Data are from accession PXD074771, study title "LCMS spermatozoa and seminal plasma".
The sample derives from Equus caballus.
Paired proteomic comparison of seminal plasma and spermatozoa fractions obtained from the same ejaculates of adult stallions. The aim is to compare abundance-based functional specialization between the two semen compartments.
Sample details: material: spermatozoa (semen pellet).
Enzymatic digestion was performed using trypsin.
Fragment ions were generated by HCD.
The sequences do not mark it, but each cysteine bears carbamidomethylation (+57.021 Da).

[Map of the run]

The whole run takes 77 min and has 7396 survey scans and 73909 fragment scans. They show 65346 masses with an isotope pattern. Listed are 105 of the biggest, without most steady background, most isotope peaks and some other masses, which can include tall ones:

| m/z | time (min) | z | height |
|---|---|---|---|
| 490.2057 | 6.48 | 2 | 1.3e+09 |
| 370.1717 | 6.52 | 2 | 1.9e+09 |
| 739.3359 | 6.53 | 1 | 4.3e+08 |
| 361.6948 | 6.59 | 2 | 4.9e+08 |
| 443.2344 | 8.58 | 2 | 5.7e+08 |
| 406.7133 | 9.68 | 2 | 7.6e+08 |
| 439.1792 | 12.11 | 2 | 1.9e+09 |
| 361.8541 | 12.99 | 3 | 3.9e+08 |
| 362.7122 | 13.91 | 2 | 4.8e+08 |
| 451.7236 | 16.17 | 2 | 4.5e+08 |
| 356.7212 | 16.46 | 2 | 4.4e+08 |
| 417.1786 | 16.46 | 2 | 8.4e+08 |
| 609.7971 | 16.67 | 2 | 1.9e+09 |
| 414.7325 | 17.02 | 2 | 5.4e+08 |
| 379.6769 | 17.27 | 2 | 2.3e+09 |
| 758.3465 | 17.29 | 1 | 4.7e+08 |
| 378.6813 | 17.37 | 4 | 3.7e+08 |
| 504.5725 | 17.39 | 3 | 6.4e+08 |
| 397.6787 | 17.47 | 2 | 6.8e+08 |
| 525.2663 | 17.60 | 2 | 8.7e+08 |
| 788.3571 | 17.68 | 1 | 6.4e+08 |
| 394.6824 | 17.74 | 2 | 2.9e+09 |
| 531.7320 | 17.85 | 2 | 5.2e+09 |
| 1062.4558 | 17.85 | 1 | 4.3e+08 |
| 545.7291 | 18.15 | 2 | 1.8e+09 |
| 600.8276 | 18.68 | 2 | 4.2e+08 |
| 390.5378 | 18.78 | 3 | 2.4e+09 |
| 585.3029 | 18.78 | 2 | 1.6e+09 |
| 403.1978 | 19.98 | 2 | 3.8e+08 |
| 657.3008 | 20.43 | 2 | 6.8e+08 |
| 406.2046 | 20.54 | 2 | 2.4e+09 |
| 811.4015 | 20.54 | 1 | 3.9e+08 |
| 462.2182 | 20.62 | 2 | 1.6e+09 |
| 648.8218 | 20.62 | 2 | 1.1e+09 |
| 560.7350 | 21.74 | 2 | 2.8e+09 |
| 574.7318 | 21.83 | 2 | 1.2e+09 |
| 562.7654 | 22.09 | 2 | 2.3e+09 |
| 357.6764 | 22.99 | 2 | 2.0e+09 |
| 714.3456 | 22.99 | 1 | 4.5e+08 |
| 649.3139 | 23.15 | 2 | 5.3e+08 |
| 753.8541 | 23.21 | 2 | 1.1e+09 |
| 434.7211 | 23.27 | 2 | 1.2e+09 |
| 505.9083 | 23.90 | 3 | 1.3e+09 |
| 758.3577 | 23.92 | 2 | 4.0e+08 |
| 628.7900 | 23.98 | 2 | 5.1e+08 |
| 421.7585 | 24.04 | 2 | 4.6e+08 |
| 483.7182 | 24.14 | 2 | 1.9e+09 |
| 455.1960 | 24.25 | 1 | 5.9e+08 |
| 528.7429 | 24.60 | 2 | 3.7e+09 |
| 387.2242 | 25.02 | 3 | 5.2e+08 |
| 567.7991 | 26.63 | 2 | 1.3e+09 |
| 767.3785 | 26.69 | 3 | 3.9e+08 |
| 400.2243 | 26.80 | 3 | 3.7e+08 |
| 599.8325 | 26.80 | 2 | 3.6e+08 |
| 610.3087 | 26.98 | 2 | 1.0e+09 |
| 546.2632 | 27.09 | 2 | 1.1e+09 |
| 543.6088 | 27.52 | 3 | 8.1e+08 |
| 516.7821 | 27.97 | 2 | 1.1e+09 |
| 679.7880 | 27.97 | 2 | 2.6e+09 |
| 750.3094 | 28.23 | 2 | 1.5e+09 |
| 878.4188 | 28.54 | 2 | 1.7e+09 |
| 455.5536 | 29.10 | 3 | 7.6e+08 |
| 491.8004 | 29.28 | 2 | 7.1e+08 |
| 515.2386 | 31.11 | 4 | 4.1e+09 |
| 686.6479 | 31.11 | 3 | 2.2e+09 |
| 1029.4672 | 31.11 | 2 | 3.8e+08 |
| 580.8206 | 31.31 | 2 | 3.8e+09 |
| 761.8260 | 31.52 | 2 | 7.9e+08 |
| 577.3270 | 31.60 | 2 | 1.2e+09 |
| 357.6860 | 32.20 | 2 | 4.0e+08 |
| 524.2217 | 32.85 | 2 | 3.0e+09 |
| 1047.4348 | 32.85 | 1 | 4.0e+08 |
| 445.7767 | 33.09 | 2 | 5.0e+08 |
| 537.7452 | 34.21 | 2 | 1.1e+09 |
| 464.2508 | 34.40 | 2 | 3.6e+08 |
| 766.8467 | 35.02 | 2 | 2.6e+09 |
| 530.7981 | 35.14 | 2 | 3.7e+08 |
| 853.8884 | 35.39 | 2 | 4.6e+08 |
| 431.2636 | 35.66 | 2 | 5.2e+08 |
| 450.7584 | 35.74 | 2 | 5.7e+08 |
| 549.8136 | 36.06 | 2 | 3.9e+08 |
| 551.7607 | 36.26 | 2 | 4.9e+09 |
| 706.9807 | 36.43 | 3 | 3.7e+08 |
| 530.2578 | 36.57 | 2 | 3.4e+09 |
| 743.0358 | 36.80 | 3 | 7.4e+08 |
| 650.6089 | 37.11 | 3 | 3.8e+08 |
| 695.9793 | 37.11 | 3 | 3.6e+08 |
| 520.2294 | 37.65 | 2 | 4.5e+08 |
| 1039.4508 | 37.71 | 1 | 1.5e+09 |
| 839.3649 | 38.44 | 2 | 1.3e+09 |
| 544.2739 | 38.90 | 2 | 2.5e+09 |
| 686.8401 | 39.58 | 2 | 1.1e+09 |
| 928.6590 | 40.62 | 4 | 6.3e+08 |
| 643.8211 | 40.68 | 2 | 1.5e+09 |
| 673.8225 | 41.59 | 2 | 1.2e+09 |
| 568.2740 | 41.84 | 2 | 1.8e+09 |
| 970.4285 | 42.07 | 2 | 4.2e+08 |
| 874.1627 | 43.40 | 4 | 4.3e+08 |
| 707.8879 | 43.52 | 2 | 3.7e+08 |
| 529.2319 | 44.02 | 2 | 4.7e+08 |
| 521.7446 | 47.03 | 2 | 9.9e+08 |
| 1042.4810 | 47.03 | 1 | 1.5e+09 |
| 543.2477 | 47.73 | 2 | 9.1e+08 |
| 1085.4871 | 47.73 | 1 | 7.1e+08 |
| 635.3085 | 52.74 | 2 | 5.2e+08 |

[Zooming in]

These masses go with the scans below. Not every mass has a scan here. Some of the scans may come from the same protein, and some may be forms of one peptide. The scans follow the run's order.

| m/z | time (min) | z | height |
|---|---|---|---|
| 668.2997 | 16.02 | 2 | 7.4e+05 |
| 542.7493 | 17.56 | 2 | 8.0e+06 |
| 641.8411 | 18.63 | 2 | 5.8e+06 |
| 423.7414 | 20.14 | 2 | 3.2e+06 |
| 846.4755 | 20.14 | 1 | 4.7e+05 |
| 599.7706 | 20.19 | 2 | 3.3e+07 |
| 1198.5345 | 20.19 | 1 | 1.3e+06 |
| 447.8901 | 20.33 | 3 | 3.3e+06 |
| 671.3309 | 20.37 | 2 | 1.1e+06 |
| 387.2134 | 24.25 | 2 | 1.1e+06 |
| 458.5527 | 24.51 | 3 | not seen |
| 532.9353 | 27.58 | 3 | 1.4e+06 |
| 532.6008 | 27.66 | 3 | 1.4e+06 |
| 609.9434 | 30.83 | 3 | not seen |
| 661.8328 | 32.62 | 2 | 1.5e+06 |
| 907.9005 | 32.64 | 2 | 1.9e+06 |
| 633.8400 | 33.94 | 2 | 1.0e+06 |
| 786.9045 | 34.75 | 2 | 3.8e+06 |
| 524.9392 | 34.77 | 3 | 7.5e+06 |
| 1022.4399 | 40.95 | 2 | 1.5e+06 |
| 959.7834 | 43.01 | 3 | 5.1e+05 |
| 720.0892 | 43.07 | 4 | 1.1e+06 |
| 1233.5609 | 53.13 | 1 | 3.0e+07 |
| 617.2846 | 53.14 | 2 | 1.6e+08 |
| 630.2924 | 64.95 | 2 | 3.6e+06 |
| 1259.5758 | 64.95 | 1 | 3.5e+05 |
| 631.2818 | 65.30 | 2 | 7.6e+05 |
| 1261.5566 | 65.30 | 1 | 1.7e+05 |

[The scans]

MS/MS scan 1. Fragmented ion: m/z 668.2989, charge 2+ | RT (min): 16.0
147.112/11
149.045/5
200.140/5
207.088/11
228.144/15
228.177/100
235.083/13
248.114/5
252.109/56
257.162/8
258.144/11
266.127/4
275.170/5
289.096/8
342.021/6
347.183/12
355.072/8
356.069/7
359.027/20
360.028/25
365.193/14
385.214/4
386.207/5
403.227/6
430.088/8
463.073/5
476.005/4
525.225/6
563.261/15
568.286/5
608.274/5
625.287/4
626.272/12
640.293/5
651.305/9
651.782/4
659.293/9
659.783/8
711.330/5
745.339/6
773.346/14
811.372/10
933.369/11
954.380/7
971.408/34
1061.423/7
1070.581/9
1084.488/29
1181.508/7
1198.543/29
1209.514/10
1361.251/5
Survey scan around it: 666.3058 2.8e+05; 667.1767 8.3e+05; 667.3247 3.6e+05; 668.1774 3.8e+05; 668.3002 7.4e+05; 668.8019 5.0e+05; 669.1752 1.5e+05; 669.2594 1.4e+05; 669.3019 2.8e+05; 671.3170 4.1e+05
Proposed peptide: HNICTFCQQK
Chance of being right: 0.99
Protein: Kazal-like domain-containing protein (LOC106781590, A0A3Q2I1A3)
Annotated peaks:
252.109	b2
971.408	y7
1198.543	y9
1084.488	y8
563.261	y4
773.346	b6
365.193	b3
235.083	b2-NH3
347.183	b3-H2O
626.272	b5
933.369	b7
147.112	y1
258.144	y2-NH3
811.372	y6
659.293	parent-H2O(2+)
659.783	parent-NH3(2+)
289.096	int(CQ)
257.162	y2-H2O
954.380	y7-NH3
1061.423	b8
1181.508	y9-NH3
525.225	b4
403.227	y3
275.170	y2
386.207	y3-NH3

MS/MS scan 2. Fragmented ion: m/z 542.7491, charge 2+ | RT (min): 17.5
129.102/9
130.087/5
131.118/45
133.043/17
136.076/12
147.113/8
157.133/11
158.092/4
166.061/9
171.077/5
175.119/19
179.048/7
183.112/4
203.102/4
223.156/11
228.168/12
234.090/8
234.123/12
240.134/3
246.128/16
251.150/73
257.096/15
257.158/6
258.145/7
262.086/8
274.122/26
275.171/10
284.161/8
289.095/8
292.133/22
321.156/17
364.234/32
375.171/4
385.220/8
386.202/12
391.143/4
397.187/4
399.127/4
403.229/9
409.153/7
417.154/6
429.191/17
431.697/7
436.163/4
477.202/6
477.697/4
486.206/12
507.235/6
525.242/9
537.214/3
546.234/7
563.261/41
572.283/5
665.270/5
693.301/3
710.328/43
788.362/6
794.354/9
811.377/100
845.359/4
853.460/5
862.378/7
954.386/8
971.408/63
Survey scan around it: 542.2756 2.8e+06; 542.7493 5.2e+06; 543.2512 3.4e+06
Relative to scan 1, the neutral mass is about 251.10 Da lighter. Shared peaks include that scan's y1, y2, y3, y4, y6 and y7. Shifted by that mass: that scan's b4 to 274.122 (b2 here), b5 to 375.171 (b3 here).
Proposed peptide: ICTFCQQK
Chance of being right: 0.99
Protein: Kazal-like domain-containing protein (LOC106781590, A0A3Q2I1A3)
Annotated peaks:
811.377	y6
971.408	y7
710.328	y5
563.261	y4
274.122	b2
133.043	Imm-C(cam)
246.128	a2
386.202	y3-NH3
486.206	y7(2+)
275.171	y2
794.354	y6-NH3
403.229	y3
129.102	y1-H2O
385.220	y3-H2O
289.095	int(CQ)
954.386	y7-NH3
234.090	int(CT-CO)
147.113	y1
262.086	int(CT)
409.153	int(CTF)
258.145	y2-NH3
546.234	y4-NH3
417.154	int(CQQ)
477.202	y7-H2O(2+)
130.087	y1-NH3
391.143	int(CTF-H2O)
436.163	int(FCQ)
477.697	y7-NH3(2+)
375.171	b3
397.187	y6-H2O(2+)
693.301	y5-NH3
537.214	int(TFCQ)

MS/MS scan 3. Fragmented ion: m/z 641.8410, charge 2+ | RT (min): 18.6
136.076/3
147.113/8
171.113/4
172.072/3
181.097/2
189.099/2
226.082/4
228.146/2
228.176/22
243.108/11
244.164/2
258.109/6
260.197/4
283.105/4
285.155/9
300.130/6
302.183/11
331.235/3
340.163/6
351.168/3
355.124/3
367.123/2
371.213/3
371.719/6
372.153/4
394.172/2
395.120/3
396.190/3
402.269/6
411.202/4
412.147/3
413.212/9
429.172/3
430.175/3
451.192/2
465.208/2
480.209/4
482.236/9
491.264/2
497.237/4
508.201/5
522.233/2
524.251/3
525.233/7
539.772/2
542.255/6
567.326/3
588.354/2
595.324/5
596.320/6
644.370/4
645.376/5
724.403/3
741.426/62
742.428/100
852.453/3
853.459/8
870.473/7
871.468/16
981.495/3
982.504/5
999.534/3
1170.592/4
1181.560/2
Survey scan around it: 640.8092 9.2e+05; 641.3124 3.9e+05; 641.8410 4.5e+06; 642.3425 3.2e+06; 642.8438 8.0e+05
Proposed peptide: LGNQEPGGQAALK
Chance of being right: 0.99
Protein: Serpin family F member 2 (SERPINF2, A0A9L0TER8)
Annotated peaks:
741.426	y8
243.108	int(GGQ)
482.236	int(PGGQAA)
285.155	b3
413.212	b4
147.113	y1
870.473	y9
525.233	b5-NH3
402.269	y4
300.130	int(GNQ)
542.255	b5
340.163	int(PGGQ)
644.370	y7
171.113	b2
260.197	y2
372.153	int(NQE)
396.190	b4-NH3
331.235	y3
724.403	y8-NH3
852.453	y9-H2O
429.172	int(GNQE)
981.495	y10-NH3
371.213	y8(2+)
524.251	b5-H2O

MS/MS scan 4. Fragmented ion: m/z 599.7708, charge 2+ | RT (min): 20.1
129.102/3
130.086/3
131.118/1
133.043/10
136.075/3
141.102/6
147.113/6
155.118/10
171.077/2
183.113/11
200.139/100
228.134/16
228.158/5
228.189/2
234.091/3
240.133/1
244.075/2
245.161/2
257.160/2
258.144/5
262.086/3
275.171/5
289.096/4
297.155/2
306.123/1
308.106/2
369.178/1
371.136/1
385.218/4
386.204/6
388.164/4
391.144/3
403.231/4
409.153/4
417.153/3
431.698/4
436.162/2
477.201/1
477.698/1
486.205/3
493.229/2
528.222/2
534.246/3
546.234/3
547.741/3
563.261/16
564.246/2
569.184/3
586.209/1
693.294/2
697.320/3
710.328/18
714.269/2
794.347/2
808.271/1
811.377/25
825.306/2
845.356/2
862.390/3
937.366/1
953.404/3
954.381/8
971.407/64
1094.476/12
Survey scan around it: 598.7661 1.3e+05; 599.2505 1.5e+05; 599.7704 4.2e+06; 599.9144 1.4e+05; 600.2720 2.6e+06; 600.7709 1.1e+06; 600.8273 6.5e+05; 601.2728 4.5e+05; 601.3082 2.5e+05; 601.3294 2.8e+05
Against scan 2, the neutral mass is about 114.04 Da heavier. Shared peaks include scan 2's y1, y2, y3, y4, y5, y6, y7 and y7(2+). Shifted by that mass: scan 2's b2 to 388.164 (b3 here).
Proposed peptide: NICTFCQQK
Chance of being right: 0.99
Protein: Kazal-like domain-containing protein (LOC106781590, A0A3Q2I1A3)
Annotated peaks:
200.139	a2
971.407	y7
811.377	y6
710.328	y5
228.134	b2
563.261	y4
133.043	Imm-C(cam)
954.381	y7-NH3
386.204	y3-NH3
147.113	y1
258.144	y2-NH3
275.171	y2
388.164	b3
385.218	y3-H2O
289.096	int(CQ)
409.153	int(CTF)
403.231	y3
262.086	int(CT)
546.234	y4-NH3
953.404	y7-H2O
129.102	y1-H2O
486.205	y7(2+)
417.153	int(CQQ)
569.184	int(CTFC)
391.144	int(CTF-H2O)
234.091	int(CT-CO)
130.086	y1-NH3
794.347	y6-NH3
436.162	int(FCQ)
244.075	int(CT-H2O)
257.160	y2-H2O
308.106	int(FC)
477.698	y7-NH3(2+)
371.136	b3-NH3
477.201	y7-H2O(2+)

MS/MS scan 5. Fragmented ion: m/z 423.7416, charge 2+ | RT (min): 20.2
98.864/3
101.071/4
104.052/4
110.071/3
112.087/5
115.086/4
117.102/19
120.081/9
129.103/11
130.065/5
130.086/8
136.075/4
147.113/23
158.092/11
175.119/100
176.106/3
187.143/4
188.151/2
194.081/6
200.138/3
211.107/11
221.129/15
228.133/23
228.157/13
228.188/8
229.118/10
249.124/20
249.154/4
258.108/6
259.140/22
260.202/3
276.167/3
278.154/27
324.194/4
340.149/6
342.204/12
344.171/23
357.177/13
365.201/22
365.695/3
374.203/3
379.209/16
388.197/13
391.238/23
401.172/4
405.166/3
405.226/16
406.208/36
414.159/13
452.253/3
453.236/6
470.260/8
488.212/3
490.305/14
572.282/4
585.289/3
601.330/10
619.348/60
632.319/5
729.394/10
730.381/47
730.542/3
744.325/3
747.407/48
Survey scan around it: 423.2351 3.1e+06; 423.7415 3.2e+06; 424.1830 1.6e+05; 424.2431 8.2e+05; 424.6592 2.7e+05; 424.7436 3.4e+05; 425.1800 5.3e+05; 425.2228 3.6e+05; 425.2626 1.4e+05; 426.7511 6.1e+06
Proposed peptide: VQEVLMK
Chance of being right: 0.99
Protein: Hypoxia up-regulated protein 1 (HYOU1, A0A9L0R567)
Annotated peaks:
619.348	y5
747.407	y6
730.381	y6-NH3
278.154	y2
391.238	y3
228.133	b2
147.113	y1
365.201	y6-H2O(2+)
490.305	y4
357.177	b3
342.204	int(EVL)
129.103	y1-H2O
211.107	b2-NH3
729.394	y6-H2O
229.118	int(EV)
130.086	y1-NH3
470.260	int(QEVL)
258.108	int(QE)
340.149	b3-NH3
104.052	Imm-M
101.071	Imm-Q
324.194	int(EVL-H2O)
365.695	y6-NH3(2+)
374.203	y6(2+)
200.138	a2

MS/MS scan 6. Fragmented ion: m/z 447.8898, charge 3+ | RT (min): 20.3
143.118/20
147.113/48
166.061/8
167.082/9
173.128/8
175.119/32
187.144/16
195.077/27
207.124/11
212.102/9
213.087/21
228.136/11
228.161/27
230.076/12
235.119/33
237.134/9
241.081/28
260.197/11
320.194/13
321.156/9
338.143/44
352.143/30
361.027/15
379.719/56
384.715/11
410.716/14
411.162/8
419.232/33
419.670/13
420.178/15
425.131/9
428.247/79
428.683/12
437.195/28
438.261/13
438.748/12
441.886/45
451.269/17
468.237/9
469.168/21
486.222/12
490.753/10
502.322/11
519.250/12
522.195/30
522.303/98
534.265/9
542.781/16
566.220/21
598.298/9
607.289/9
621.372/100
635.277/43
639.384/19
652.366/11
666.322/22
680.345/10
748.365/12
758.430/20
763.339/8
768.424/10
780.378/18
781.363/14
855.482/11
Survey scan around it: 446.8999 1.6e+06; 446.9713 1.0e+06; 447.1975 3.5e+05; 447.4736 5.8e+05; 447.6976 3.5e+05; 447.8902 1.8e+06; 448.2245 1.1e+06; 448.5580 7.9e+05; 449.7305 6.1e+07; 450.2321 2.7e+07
Proposed peptide: QEDNPHVALYR
Chance of being right: 0.99
Protein: Hypoxia up-regulated protein 1 (HYOU1, A0A9L0R567)
Annotated peaks:
621.372	y5
522.303	y4
428.247	y7(2+)
379.719	y6(2+)
441.886	parent-H2O(3+)
235.119	int(PH)
175.119	y1
352.143	b6-H2O(2+)
241.081	b2-NH3
437.195	b8-H2O(2+)
469.168	b4-H2O
566.220	b5-H2O
758.430	y6
451.269	y3
542.781	y9(2+)
230.076	int(DN)
207.124	int(PH-CO)
855.482	y7
598.298	y10-H2O(2+)
534.265	y9-NH3(2+)
237.134	int(HV)
321.156	y2-NH3
212.102	int(NP)

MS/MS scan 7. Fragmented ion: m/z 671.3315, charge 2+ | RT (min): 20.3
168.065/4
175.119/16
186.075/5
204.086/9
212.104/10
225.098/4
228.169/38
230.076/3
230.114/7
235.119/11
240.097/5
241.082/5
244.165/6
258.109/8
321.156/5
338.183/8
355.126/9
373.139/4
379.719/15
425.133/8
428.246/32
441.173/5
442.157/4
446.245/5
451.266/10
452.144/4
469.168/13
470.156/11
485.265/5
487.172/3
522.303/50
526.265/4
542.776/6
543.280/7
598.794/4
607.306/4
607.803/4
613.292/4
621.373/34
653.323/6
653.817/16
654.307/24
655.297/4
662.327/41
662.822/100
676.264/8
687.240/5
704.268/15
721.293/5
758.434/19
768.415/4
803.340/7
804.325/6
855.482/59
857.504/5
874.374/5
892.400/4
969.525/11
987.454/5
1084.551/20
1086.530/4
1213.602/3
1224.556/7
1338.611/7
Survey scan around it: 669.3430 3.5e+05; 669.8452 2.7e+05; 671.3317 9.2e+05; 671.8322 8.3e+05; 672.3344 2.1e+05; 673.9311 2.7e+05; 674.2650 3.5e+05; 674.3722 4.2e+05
The same neutral mass as scan 6, at another charge and at about the same time. Recurring here: that scan's y3, y4, y5, y6, y6(2+), y7, y7(2+) and y9(2+).
Proposed peptide: QEDNPHVALYR
Chance of being right: 0.99
Protein: Hypoxia up-regulated protein 1 (HYOU1, A0A9L0R567)
Annotated peaks:
662.822	parent-NH3(2+)
855.482	y7
522.303	y4
662.327	parent-H2O(2+)
621.373	y5
428.246	y7(2+)
1084.551	y9
758.434	y6
175.119	y1
379.719	y6(2+)
704.268	b6-NH3
469.168	b4-H2O
969.525	y8
470.156	b4-NH3
235.119	int(PH)
451.266	y3
212.104	int(NP)
355.126	b3-H2O
258.109	b2
338.183	y2
543.280	y9(2+) 13C
803.340	b7-NH3
230.114	a2
542.776	y9(2+)
241.082	b2-NH3
987.454	b9-NH3
240.097	b2-H2O
874.374	b8-NH3
321.156	y2-NH3
485.265	y8(2+)
721.293	b6
598.794	y10-NH3(2+)
373.139	b3
607.803	y10(2+) 13C
607.306	y10(2+)
1213.602	y10
487.172	b4
230.076	int(DN)

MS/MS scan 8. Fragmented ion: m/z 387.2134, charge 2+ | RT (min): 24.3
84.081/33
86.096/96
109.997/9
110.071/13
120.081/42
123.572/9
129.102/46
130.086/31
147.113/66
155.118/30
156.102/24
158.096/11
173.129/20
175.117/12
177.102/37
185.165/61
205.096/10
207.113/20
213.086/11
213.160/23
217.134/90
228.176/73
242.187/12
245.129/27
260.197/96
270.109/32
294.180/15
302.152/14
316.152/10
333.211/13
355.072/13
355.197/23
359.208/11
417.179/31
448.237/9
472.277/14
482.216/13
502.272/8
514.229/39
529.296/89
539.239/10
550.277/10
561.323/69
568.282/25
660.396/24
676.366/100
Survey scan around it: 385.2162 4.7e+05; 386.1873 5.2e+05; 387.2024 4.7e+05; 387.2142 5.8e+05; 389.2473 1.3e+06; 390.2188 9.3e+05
Proposed peptide: PFGPDLK
Chance of being right: 0.98
Protein: Serpin family F member 2 (SERPINF2, A0A9L0TER8)
Annotated peaks:
676.366	y6
86.096	Imm-L/I
260.197	y2
217.134	a2
529.296	y5
147.113	y1
129.102	y1-H2O
120.081	Imm-F
514.229	b5
177.102	int(FG-CO)
84.081	Imm-K-NH3
270.109	int(GPD)
417.179	int(FGPD)
130.086	y1-NH3
245.129	b2
472.277	y4
302.152	b3
242.187	y2-H2O
213.086	int(PD)
205.096	int(FG)

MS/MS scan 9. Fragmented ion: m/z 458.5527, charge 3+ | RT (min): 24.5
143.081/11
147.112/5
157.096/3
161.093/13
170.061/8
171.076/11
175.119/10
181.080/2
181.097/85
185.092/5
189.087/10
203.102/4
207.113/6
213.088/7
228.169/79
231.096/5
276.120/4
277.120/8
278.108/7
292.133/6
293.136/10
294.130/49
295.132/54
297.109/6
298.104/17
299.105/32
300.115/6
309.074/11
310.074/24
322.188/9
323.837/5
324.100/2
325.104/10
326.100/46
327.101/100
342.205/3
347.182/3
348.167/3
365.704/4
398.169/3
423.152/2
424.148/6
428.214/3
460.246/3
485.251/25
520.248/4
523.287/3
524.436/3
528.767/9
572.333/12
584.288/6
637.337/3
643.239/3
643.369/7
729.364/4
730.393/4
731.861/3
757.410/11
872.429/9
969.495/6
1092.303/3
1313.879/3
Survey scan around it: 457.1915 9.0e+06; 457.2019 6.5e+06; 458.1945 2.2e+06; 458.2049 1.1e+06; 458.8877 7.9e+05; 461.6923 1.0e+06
Proposed peptide: STESPDNALHFR
Chance of being right: 0.99
Protein: Ectonucleoside triphosphate diphosphohydrolase 1 (ENTPD1, A0A9L0STX3)
Annotated peaks:
485.251	y8(2+)
161.093	a2
572.333	y4
171.076	b2-H2O
757.410	y6
175.119	y1
189.087	b2
872.429	y7
528.767	y9(2+)
322.188	y2
643.369	y5
969.495	y8
584.288	y10-H2O(2+)
300.115	b3-H2O
520.248	y9-NH3(2+)
428.214	y7-NH3(2+)

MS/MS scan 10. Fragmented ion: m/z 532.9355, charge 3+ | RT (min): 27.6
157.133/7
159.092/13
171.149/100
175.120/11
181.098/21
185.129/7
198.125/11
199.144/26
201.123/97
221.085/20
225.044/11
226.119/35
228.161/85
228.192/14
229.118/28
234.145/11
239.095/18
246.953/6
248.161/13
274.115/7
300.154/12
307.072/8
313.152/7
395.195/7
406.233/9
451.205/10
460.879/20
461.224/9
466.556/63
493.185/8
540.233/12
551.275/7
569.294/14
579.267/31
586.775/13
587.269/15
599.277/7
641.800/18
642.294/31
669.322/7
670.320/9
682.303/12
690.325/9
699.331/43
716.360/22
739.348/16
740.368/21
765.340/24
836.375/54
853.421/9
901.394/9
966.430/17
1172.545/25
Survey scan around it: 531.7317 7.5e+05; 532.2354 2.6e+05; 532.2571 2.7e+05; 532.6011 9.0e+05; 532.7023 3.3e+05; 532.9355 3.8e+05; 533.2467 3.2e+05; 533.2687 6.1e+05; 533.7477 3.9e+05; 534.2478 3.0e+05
Proposed peptide: VVPQSMTHFYSATK selected as M+1
Chance of being right: 0.99
Protein: Dehydrogenase/reductase SDR family member 11 (DHRS11, A0A9L0SVC9)
Annotated peaks:
171.149	a2
466.556	y12(3+)
699.331	y12(2+)
642.294	y11-NH3(2+)
199.144	b2
1172.545	y10
716.360	y6
641.800	y11-H2O(2+)
587.269	b10-NH3(2+)
569.294	y5
248.161	y2
586.775	y10(2+)
682.303	int(PQSMTH)
690.325	y12-H2O(2+)
853.421	y7
406.233	y4
313.152	int(PQS)

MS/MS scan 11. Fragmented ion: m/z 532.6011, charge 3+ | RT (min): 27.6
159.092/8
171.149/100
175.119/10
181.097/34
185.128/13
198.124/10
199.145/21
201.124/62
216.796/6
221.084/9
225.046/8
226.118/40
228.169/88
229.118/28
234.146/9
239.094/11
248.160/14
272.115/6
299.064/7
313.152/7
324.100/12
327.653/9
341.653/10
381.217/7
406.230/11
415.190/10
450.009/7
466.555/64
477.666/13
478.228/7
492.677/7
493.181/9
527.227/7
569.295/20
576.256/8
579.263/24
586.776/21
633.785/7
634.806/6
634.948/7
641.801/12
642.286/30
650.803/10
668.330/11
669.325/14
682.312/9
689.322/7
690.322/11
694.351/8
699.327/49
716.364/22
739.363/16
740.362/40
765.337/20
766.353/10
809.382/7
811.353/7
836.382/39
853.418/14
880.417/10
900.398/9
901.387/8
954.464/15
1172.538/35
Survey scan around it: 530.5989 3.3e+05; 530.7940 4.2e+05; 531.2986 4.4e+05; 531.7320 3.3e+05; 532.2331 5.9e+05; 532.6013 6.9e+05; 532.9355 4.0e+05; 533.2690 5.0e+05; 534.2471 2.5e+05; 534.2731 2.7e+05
Proposed peptide: VVPQSMTHFYSATK
Chance of being right: 0.99
Protein: Dehydrogenase/reductase SDR family member 11 (DHRS11, A0A9L0SVC9)
Annotated peaks:
171.149	a2
466.555	y12(3+)
699.327	y12(2+)
740.362	y13-NH3(2+)
836.382	y7-NH3
1172.538	y10
642.286	y11-NH3(2+)
716.364	y6
586.776	y10(2+)
199.145	b2
569.295	y5
954.464	y8
853.418	y7
248.160	y2
641.801	y11-H2O(2+)
690.322	y12-H2O(2+)
406.230	y4
650.803	y11(2+)
313.152	int(PQS)

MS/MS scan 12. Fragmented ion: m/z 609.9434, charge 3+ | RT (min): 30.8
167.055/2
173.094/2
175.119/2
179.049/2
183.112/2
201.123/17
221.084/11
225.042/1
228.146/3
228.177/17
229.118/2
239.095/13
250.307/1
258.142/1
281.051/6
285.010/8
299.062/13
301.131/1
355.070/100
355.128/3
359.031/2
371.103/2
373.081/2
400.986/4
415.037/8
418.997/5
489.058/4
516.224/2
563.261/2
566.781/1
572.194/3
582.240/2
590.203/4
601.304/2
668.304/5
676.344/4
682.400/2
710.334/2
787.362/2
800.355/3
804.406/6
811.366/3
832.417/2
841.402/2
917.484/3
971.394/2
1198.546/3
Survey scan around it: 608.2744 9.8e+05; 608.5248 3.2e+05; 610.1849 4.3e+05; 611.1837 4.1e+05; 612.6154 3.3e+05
Compared with scan 1, the neutral mass is about 492.23 Da heavier. Shared peaks include scan 1's y4, y6, y7 and y9.
Proposed peptide: DITYHNICTFCQQK
Chance of being right: 0.90
Protein: Kazal-like domain-containing protein (LOC106781590, A0A3Q2I1A3)
Annotated peaks:
201.123	a2
668.304	y10(2+)
1198.546	y9
811.366	y6
800.355	y12(2+)
563.261	y4
710.334	y5
229.118	b2
971.394	y7
258.142	y2-NH3

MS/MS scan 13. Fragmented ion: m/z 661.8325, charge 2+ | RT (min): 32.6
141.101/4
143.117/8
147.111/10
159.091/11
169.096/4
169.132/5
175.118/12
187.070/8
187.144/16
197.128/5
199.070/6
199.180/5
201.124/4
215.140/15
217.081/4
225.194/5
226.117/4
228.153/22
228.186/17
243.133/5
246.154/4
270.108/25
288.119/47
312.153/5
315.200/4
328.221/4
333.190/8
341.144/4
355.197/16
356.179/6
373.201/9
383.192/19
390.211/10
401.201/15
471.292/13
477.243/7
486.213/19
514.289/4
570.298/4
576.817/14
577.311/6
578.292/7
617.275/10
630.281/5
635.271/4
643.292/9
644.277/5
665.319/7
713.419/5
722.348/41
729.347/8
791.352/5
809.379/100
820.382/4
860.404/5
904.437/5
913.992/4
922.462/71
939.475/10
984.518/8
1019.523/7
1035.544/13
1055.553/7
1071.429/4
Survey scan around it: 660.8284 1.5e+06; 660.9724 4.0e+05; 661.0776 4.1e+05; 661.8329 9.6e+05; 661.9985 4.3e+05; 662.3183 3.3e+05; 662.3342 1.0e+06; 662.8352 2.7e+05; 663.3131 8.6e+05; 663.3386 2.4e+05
Proposed peptide: ADTLLSGSTSGWK
Chance of being right: 0.99
Protein: Dehydrogenase/reductase SDR family member 11 (DHRS11, A0A9L0SVC9)
Annotated peaks:
809.379	y8
922.462	y9
288.119	b3
722.348	y7
270.108	b3-H2O
383.192	b4-H2O
187.144	int(TL-CO)
215.140	int(TL)
401.201	b4
1035.544	y10
159.091	Imm-W
147.111	y1
390.211	y3
333.190	y2
187.070	b2
665.319	y6
477.243	y4
578.292	y5
199.070	int(DT-H2O)
197.128	int(TL-H2O)
904.437	y9-H2O
791.352	y8-H2O
514.289	b5
217.081	int(DT)
201.124	int(LS)
328.221	int(TLL)

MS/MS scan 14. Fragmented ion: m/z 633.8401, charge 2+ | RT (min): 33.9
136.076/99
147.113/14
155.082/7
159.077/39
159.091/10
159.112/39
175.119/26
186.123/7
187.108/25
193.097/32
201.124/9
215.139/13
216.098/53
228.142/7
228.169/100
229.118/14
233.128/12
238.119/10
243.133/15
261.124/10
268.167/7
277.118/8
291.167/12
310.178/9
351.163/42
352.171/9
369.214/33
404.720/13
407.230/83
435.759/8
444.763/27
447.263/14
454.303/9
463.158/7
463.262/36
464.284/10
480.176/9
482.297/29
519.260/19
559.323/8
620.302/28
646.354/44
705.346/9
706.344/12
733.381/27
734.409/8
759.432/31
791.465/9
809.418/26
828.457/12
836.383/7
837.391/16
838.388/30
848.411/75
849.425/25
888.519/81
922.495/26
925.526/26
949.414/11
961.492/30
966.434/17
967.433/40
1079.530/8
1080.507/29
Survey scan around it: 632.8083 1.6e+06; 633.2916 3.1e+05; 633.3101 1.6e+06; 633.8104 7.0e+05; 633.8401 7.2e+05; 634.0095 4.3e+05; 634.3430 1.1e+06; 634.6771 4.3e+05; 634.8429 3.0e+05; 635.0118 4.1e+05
Proposed peptide: SAGYPGTLIPYK
Chance of being right: 0.99
Protein: Dehydrogenase/reductase SDR family member 11 (DHRS11, A0A9L0SVC9)
Annotated peaks:
136.076	Imm-Y
407.230	y3
888.519	y8
216.098	b3
159.077	b2
369.214	int(PGTL)
482.297	int(PGTLI)
444.763	y8(2+)
147.113	y1
310.178	y2
791.465	y7
435.759	y8-H2O(2+)

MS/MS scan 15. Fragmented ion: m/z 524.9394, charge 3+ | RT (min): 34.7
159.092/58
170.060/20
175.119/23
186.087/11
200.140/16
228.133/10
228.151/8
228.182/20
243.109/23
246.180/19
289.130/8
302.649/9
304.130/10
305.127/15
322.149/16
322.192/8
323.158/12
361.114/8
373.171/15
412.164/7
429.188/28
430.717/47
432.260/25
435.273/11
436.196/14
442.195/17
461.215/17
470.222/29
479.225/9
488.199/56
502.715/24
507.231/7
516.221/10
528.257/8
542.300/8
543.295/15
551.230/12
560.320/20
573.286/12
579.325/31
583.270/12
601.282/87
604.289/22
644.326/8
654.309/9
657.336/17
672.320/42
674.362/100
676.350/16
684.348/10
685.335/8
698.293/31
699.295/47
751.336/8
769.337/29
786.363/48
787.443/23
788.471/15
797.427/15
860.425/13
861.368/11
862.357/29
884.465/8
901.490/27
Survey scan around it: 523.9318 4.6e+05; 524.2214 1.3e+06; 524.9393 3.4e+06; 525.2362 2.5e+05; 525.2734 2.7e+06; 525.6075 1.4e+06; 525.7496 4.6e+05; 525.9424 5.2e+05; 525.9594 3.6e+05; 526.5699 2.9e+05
Proposed peptide: KEDDLANINQWVK
Chance of being right: 0.99
Protein: Serpin family F member 2 (SERPINF2, A0A9L0TER8)
Annotated peaks:
674.362	y5
601.282	b5
159.092	Imm-W
488.199	b4
786.363	b7
672.320	b6
769.337	b7-NH3
429.188	int(NQW)
901.490	y7
432.260	y3
787.443	y6
243.109	int(NQ)
560.320	y4
246.180	y2
657.336	y5-NH3
200.140	int(NI-CO)
543.295	y4-NH3
373.171	b3
583.270	b5-H2O
573.286	a5
186.087	int(AN)
228.133	int(NI)
654.309	b6-H2O
644.326	a6
884.465	y7-NH3
528.257	int(NQWV)

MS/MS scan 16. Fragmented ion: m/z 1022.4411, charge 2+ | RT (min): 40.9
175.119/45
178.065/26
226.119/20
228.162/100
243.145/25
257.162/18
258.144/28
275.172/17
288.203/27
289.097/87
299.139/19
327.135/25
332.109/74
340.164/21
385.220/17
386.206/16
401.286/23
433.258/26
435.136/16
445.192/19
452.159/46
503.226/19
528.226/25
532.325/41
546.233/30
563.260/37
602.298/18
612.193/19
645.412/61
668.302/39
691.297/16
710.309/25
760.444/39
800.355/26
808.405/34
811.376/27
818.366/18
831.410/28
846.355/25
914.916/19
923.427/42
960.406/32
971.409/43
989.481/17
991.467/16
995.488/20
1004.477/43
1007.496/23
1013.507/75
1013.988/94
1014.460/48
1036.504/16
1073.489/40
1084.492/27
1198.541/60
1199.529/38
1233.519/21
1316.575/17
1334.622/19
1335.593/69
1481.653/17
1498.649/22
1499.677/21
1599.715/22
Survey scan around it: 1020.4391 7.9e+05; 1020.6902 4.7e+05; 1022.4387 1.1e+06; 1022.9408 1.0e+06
Compared with scan 12, this peptide measures about 216.06 Da heavier. Shared peaks include scan 12's y4, y6, y7, y9, y10(2+) and y12(2+).
Proposed peptide: TDDITYHNICTFCQQK
Chance of being right: 0.90
Protein: Kazal-like domain-containing protein (LOC106781590, A0A3Q2I1A3)
Annotated peaks:
332.109	b3
1335.593	y10
1198.541	y9
971.409	y7
1073.489	b9
668.302	y10(2+)
563.260	y4
960.406	b8
546.233	b5
258.144	y2-NH3
1084.492	y8
811.376	y6
800.355	y12(2+)
846.355	b7
528.226	b5-H2O
1498.649	y11
1599.715	y12
1233.519	b10
445.192	b4
257.162	y2-H2O
818.366	a7
385.220	y3-H2O
1481.653	b12
275.172	y2
1316.575	b11-H2O
691.297	b6-H2O
386.206	y3-NH3

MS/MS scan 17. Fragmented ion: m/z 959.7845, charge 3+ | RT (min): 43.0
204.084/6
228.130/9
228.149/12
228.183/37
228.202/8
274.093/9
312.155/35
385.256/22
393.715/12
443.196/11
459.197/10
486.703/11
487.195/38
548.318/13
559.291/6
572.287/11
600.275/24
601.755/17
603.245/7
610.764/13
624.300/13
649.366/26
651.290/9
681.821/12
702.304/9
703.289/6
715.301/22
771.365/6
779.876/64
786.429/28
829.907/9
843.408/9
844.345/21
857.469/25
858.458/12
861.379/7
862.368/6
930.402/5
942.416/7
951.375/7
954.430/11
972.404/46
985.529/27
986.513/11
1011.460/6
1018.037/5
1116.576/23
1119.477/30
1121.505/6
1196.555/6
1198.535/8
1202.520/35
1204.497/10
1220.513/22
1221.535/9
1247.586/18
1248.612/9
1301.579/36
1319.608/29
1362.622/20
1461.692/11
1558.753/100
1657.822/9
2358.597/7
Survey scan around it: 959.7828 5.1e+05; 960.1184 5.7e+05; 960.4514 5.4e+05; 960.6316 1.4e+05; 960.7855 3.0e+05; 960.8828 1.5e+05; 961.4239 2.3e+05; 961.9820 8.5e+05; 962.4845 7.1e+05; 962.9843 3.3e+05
Proposed peptide: DSFHLDEQFTVPVDMMQAHTYPLR
Chance of being right: 0.99
Protein: Serpin family F member 2 (SERPINF2, A0A9L0TER8)
Annotated peaks:
1558.753	y13
779.876	y13(2+)
972.404	b8
487.195	b4
1301.579	b11-H2O
312.155	int(PVD)
1202.520	b10-H2O
1119.477	b9
1319.608	b11
786.429	y6
985.529	y8
649.366	y5
857.469	y7
600.275	b5
1116.576	y9
1220.513	b10
385.256	y3
715.301	b6
844.345	b7
1362.622	y11
1247.586	y10
601.755	b10-H2O(2+)
624.300	y10(2+)
548.318	y4
610.764	b10(2+)
393.715	y6(2+)
681.821	y11(2+)
1461.692	y12
486.703	b8(2+)
443.196	int(PVDM)
459.197	a4
843.408	y21(3+)
1657.822	y14
651.290	b11-H2O(2+)
771.365	y13-NH3(2+)

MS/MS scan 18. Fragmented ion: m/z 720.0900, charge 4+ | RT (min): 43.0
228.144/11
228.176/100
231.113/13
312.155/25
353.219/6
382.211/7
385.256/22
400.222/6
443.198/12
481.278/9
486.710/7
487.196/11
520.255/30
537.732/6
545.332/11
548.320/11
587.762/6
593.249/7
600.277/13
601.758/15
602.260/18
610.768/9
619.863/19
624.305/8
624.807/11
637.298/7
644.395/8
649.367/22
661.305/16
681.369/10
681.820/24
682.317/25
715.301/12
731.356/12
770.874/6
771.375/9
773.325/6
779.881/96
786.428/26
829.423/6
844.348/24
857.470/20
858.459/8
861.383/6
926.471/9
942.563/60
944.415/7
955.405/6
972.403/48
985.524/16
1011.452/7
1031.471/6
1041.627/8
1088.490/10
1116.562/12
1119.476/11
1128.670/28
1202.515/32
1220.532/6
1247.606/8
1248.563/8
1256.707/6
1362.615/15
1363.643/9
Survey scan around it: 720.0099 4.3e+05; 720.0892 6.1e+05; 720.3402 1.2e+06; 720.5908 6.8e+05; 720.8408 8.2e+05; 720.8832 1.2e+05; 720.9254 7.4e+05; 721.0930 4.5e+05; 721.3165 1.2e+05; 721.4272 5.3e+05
Same neutral mass as scan 17, at another charge and at about the same time. Shared peaks include scan 17's y7, y8, y9, y10, y10(2+), y11, y11(2+) and y13(2+).
Proposed peptide: DSFHLDEQFTVPVDMMQAHTYPLR
Chance of being right: 0.99
Protein: Serpin family F member 2 (SERPINF2, A0A9L0TER8)
Annotated peaks:
779.881	y13(2+)
972.403	b8
1202.515	b10-H2O
520.255	y13(3+)
786.428	y6
682.317	y11(2+) 13C
312.155	int(PVD)
681.820	y11(2+)
844.348	b7
385.256	y3
649.367	y5
857.470	y7
602.260	b10-NH3(2+)
985.524	y8
1362.615	y11
601.758	b10-H2O(2+)
600.277	b5
731.356	y12(2+)
443.198	int(PVDM)
715.301	b6
1116.562	y9
487.196	b4
1119.476	b9
548.320	y4
624.807	y10(2+) 13C
771.375	y13-NH3(2+)
610.768	b10(2+)
624.305	y10(2+)
1247.606	y10
944.415	a8
486.710	b8(2+)
829.423	y14(2+)
1220.532	b10
770.874	y13-H2O(2+)
Likely co-fragmented peptide: ALQSVGQIVGEVLK, 2+, precursor 720.93. Ions: b4 400.222, y5 545.332, y6 644.395, y9 942.563, y10 1041.627, y11 1128.670

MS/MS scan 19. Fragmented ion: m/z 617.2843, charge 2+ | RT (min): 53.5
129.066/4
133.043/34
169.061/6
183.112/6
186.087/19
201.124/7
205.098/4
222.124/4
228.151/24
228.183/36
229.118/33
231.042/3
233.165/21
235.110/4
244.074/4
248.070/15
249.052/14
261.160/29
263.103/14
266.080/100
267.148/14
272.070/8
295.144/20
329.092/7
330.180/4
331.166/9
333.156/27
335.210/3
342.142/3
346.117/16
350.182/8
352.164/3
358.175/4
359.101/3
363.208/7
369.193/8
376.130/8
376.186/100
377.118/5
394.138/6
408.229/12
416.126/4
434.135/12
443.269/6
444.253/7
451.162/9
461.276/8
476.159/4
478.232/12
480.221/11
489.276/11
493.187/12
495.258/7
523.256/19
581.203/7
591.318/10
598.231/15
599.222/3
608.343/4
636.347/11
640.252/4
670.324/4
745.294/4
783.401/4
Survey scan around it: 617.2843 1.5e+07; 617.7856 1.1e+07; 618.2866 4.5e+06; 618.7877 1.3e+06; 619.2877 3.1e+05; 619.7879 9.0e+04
Proposed peptide: LDFLFFGQCS
Chance of being right: 0.99
Protein: Kazal-like domain-containing protein (LOC106781590, A0A3Q2I1A3)
Annotated peaks:
376.186	b3
266.080	y2
133.043	Imm-C(cam)
229.118	b2
261.160	int(FL)
333.156	int(FGQ)
233.165	int(FL-CO)
295.144	int(FF)
186.087	int(GQ)
523.256	int(DFLF)
346.117	int(GQC)
248.070	y2-H2O
598.231	y5
263.103	int(DF)
267.148	int(FF-CO)
408.229	int(FLF)
434.135	y4-NH3
493.187	int(FGQC)
636.347	b5
489.276	b4
480.221	int(FFGQ)
451.162	y4
461.276	a4
376.130	y3-H2O
581.203	y5-NH3
201.124	a2
394.138	y3
377.118	y3-NH3
205.098	int(FG)
235.110	int(DF-CO)
745.294	y6
358.175	b3-H2O
783.401	b6
608.343	a5
352.164	int(FFG)

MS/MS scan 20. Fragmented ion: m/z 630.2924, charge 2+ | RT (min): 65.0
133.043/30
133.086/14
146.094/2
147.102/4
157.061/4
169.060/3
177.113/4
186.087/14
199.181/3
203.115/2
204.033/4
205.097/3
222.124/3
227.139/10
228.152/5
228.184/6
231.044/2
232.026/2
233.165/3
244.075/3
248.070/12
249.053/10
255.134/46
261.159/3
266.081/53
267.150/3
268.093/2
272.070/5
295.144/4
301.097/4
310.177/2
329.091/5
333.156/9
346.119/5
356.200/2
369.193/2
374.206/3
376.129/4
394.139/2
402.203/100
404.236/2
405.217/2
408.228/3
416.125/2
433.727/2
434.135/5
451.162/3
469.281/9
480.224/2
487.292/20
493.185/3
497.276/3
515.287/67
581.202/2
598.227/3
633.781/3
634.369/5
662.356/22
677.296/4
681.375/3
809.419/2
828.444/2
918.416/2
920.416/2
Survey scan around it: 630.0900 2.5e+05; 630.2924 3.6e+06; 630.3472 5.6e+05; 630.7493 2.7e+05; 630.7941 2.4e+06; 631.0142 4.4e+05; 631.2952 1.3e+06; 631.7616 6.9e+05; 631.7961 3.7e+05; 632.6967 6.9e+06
Compared with scan 19, the neutral mass is about 26.02 Da heavier. Recurring here: that scan's y2, y3, y4 and y5. Moved by the same mass: scan 19's b2 to 255.134, b3 to 402.203, b4 to 515.287, b5 to 662.356, b6 to 809.419.
Proposed peptide: [+26.0157]-LDFLFFGQCS
Chance of being right: 0.90
Protein: Kazal-like domain-containing protein (LOC106781590, A0A3Q2I1A3)
Annotated peaks:
402.203	b3
515.287	b4
266.081	y2
255.134	b2
133.043	Imm-C(cam)
662.356	b5
487.292	a4
186.087	int(GQ)
248.070	y2-H2O
227.139	a2
333.156	int(FGQ)
346.119	int(GQC)
434.135	y4-NH3
295.144	int(FF)
376.129	y3-H2O
261.159	int(FL)
497.276	b4-H2O
205.097	int(FG)
267.150	int(FF-CO)
374.206	a3
493.185	int(FGQC)
408.228	int(FLF)
598.227	y5
233.165	int(FL-CO)
451.162	y4
480.224	int(FFGQ)
809.419	b6
581.202	y5-NH3
394.139	y3

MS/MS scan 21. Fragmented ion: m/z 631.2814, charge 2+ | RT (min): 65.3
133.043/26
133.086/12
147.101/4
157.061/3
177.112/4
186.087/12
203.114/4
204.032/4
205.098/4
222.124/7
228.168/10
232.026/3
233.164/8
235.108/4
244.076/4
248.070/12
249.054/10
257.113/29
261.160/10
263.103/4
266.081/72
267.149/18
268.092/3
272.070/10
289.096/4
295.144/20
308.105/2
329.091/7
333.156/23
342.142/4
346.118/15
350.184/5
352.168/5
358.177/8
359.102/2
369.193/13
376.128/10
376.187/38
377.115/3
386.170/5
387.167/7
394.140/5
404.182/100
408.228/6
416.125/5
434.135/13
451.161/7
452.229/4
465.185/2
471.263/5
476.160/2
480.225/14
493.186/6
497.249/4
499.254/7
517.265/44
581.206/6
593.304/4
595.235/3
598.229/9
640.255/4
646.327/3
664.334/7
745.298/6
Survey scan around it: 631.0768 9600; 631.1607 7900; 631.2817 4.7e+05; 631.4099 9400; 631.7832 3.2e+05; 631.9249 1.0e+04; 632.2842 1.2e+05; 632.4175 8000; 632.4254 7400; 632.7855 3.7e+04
Relative to scan 19, this peptide measures about 27.99 Da heavier. The peaks in common include scan 19's y2, y3, y4, y5 and y6. Moved by the same mass: that scan's b2 to 257.113, b3 to 404.182, b4 to 517.265, b5 to 664.334.
Proposed peptide: [+27.9949]-LDFLFFGQCS
Chance of being right: 0.85
Protein: Kazal-like domain-containing protein (LOC106781590, A0A3Q2I1A3)
Annotated peaks:
404.182	b3
266.081	y2
517.265	b4
376.187	a3
257.113	b2
133.043	Imm-C(cam)
333.156	int(FGQ)
295.144	int(FF)
267.149	int(FF-CO)
346.118	int(GQC)
480.225	int(FFGQ)
434.135	y4-NH3
248.070	y2-H2O
186.087	int(GQ)
261.160	int(FL)
376.128	y3-H2O
598.229	y5
233.164	int(FL-CO)
664.334	b5
451.161	y4
499.254	b4-H2O
408.228	int(FLF)
493.186	int(FGQC)
581.206	y5-NH3
745.298	y6
352.168	int(FFG)
386.170	b3-H2O
394.140	y3
263.103	int(DF)
205.098	int(FG)
235.108	int(DF-CO)
289.096	int(QC)
646.327	b5-H2O
377.115	y3-NH3

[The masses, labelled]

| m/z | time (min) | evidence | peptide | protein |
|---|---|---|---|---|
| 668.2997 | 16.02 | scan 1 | HNICTFCQQK | Kazal-like domain-containing protein (A0A3Q2I1A3) |
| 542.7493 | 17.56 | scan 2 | ICTFCQQK | Kazal-like domain-containing protein (A0A3Q2I1A3) |
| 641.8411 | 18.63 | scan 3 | LGNQEPGGQAALK | SERPINF2 |
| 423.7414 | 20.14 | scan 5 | VQEVLMK | HYOU1 |
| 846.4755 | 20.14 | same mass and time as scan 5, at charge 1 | VQEVLMK | HYOU1 |
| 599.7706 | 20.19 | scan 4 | NICTFCQQK | Kazal-like domain-containing protein (A0A3Q2I1A3) |
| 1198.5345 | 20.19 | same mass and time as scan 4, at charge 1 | NICTFCQQK | Kazal-like domain-containing protein (A0A3Q2I1A3) |
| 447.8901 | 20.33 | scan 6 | QEDNPHVALYR | HYOU1 |
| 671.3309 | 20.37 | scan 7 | QEDNPHVALYR | HYOU1 |
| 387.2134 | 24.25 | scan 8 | PFGPDLK | SERPINF2 |
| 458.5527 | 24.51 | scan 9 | STESPDNALHFR | ENTPD1 |
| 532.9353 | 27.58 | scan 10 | VVPQSMTHFYSATK selected as M+1 | DHRS11 |
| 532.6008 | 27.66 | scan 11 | VVPQSMTHFYSATK | DHRS11 |
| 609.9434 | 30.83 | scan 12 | DITYHNICTFCQQK | Kazal-like domain-containing protein (A0A3Q2I1A3) |
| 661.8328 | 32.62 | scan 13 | ADTLLSGSTSGWK | DHRS11 |
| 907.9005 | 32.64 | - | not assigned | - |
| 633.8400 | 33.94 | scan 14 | SAGYPGTLIPYK | DHRS11 |
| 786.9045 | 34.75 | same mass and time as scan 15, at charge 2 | KEDDLANINQWVK | SERPINF2 |
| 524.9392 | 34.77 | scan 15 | KEDDLANINQWVK | SERPINF2 |
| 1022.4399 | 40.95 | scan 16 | TDDITYHNICTFCQQK | Kazal-like domain-containing protein (A0A3Q2I1A3) |
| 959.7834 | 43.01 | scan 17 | DSFHLDEQFTVPVDMMQAHTYPLR | SERPINF2 |
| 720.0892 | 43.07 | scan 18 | DSFHLDEQFTVPVDMMQAHTYPLR | SERPINF2 |
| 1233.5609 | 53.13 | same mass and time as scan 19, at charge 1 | LDFLFFGQCS | Kazal-like domain-containing protein (A0A3Q2I1A3) |
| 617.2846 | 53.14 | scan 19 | LDFLFFGQCS | Kazal-like domain-containing protein (A0A3Q2I1A3) |
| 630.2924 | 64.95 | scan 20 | [+26.0157]-LDFLFFGQCS | Kazal-like domain-containing protein (A0A3Q2I1A3) |
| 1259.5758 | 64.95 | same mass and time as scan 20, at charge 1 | [+26.0157]-LDFLFFGQCS | Kazal-like domain-containing protein (A0A3Q2I1A3) |
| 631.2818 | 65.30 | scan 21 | [+27.9949]-LDFLFFGQCS | Kazal-like domain-containing protein (A0A3Q2I1A3) |
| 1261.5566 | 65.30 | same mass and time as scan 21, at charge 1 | [+27.9949]-LDFLFFGQCS | Kazal-like domain-containing protein (A0A3Q2I1A3) |

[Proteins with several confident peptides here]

- Scans 1, 2, 4, 12, 16, 19, 20 and 21: 6 peptides of Kazal-like domain-containing protein (LOC106781590, A0A3Q2I1A3). These scans cover residues 138-153 and 160-169 of its 169 residues.
- Scans 3, 8, 15, 17 and 18: 4 peptides of Serpin family F member 2 (SERPINF2, A0A9L0TER8). These scans cover residues 116-128, 261-273, 317-340 and 533-539 of its 555 residues.
- Scans 5, 6 and 7: 2 peptides of Hypoxia up-regulated protein 1 (HYOU1, A0A9L0R567). These scans cover residues 116-126 and 401-407 of its 1007 residues.
- Scans 10, 11, 13 and 14: 3 peptides of Dehydrogenase/reductase SDR family member 11 (DHRS11, A0A9L0SVC9). These scans cover residues 127-138, 173-185 and 227-240 of its 389 residues.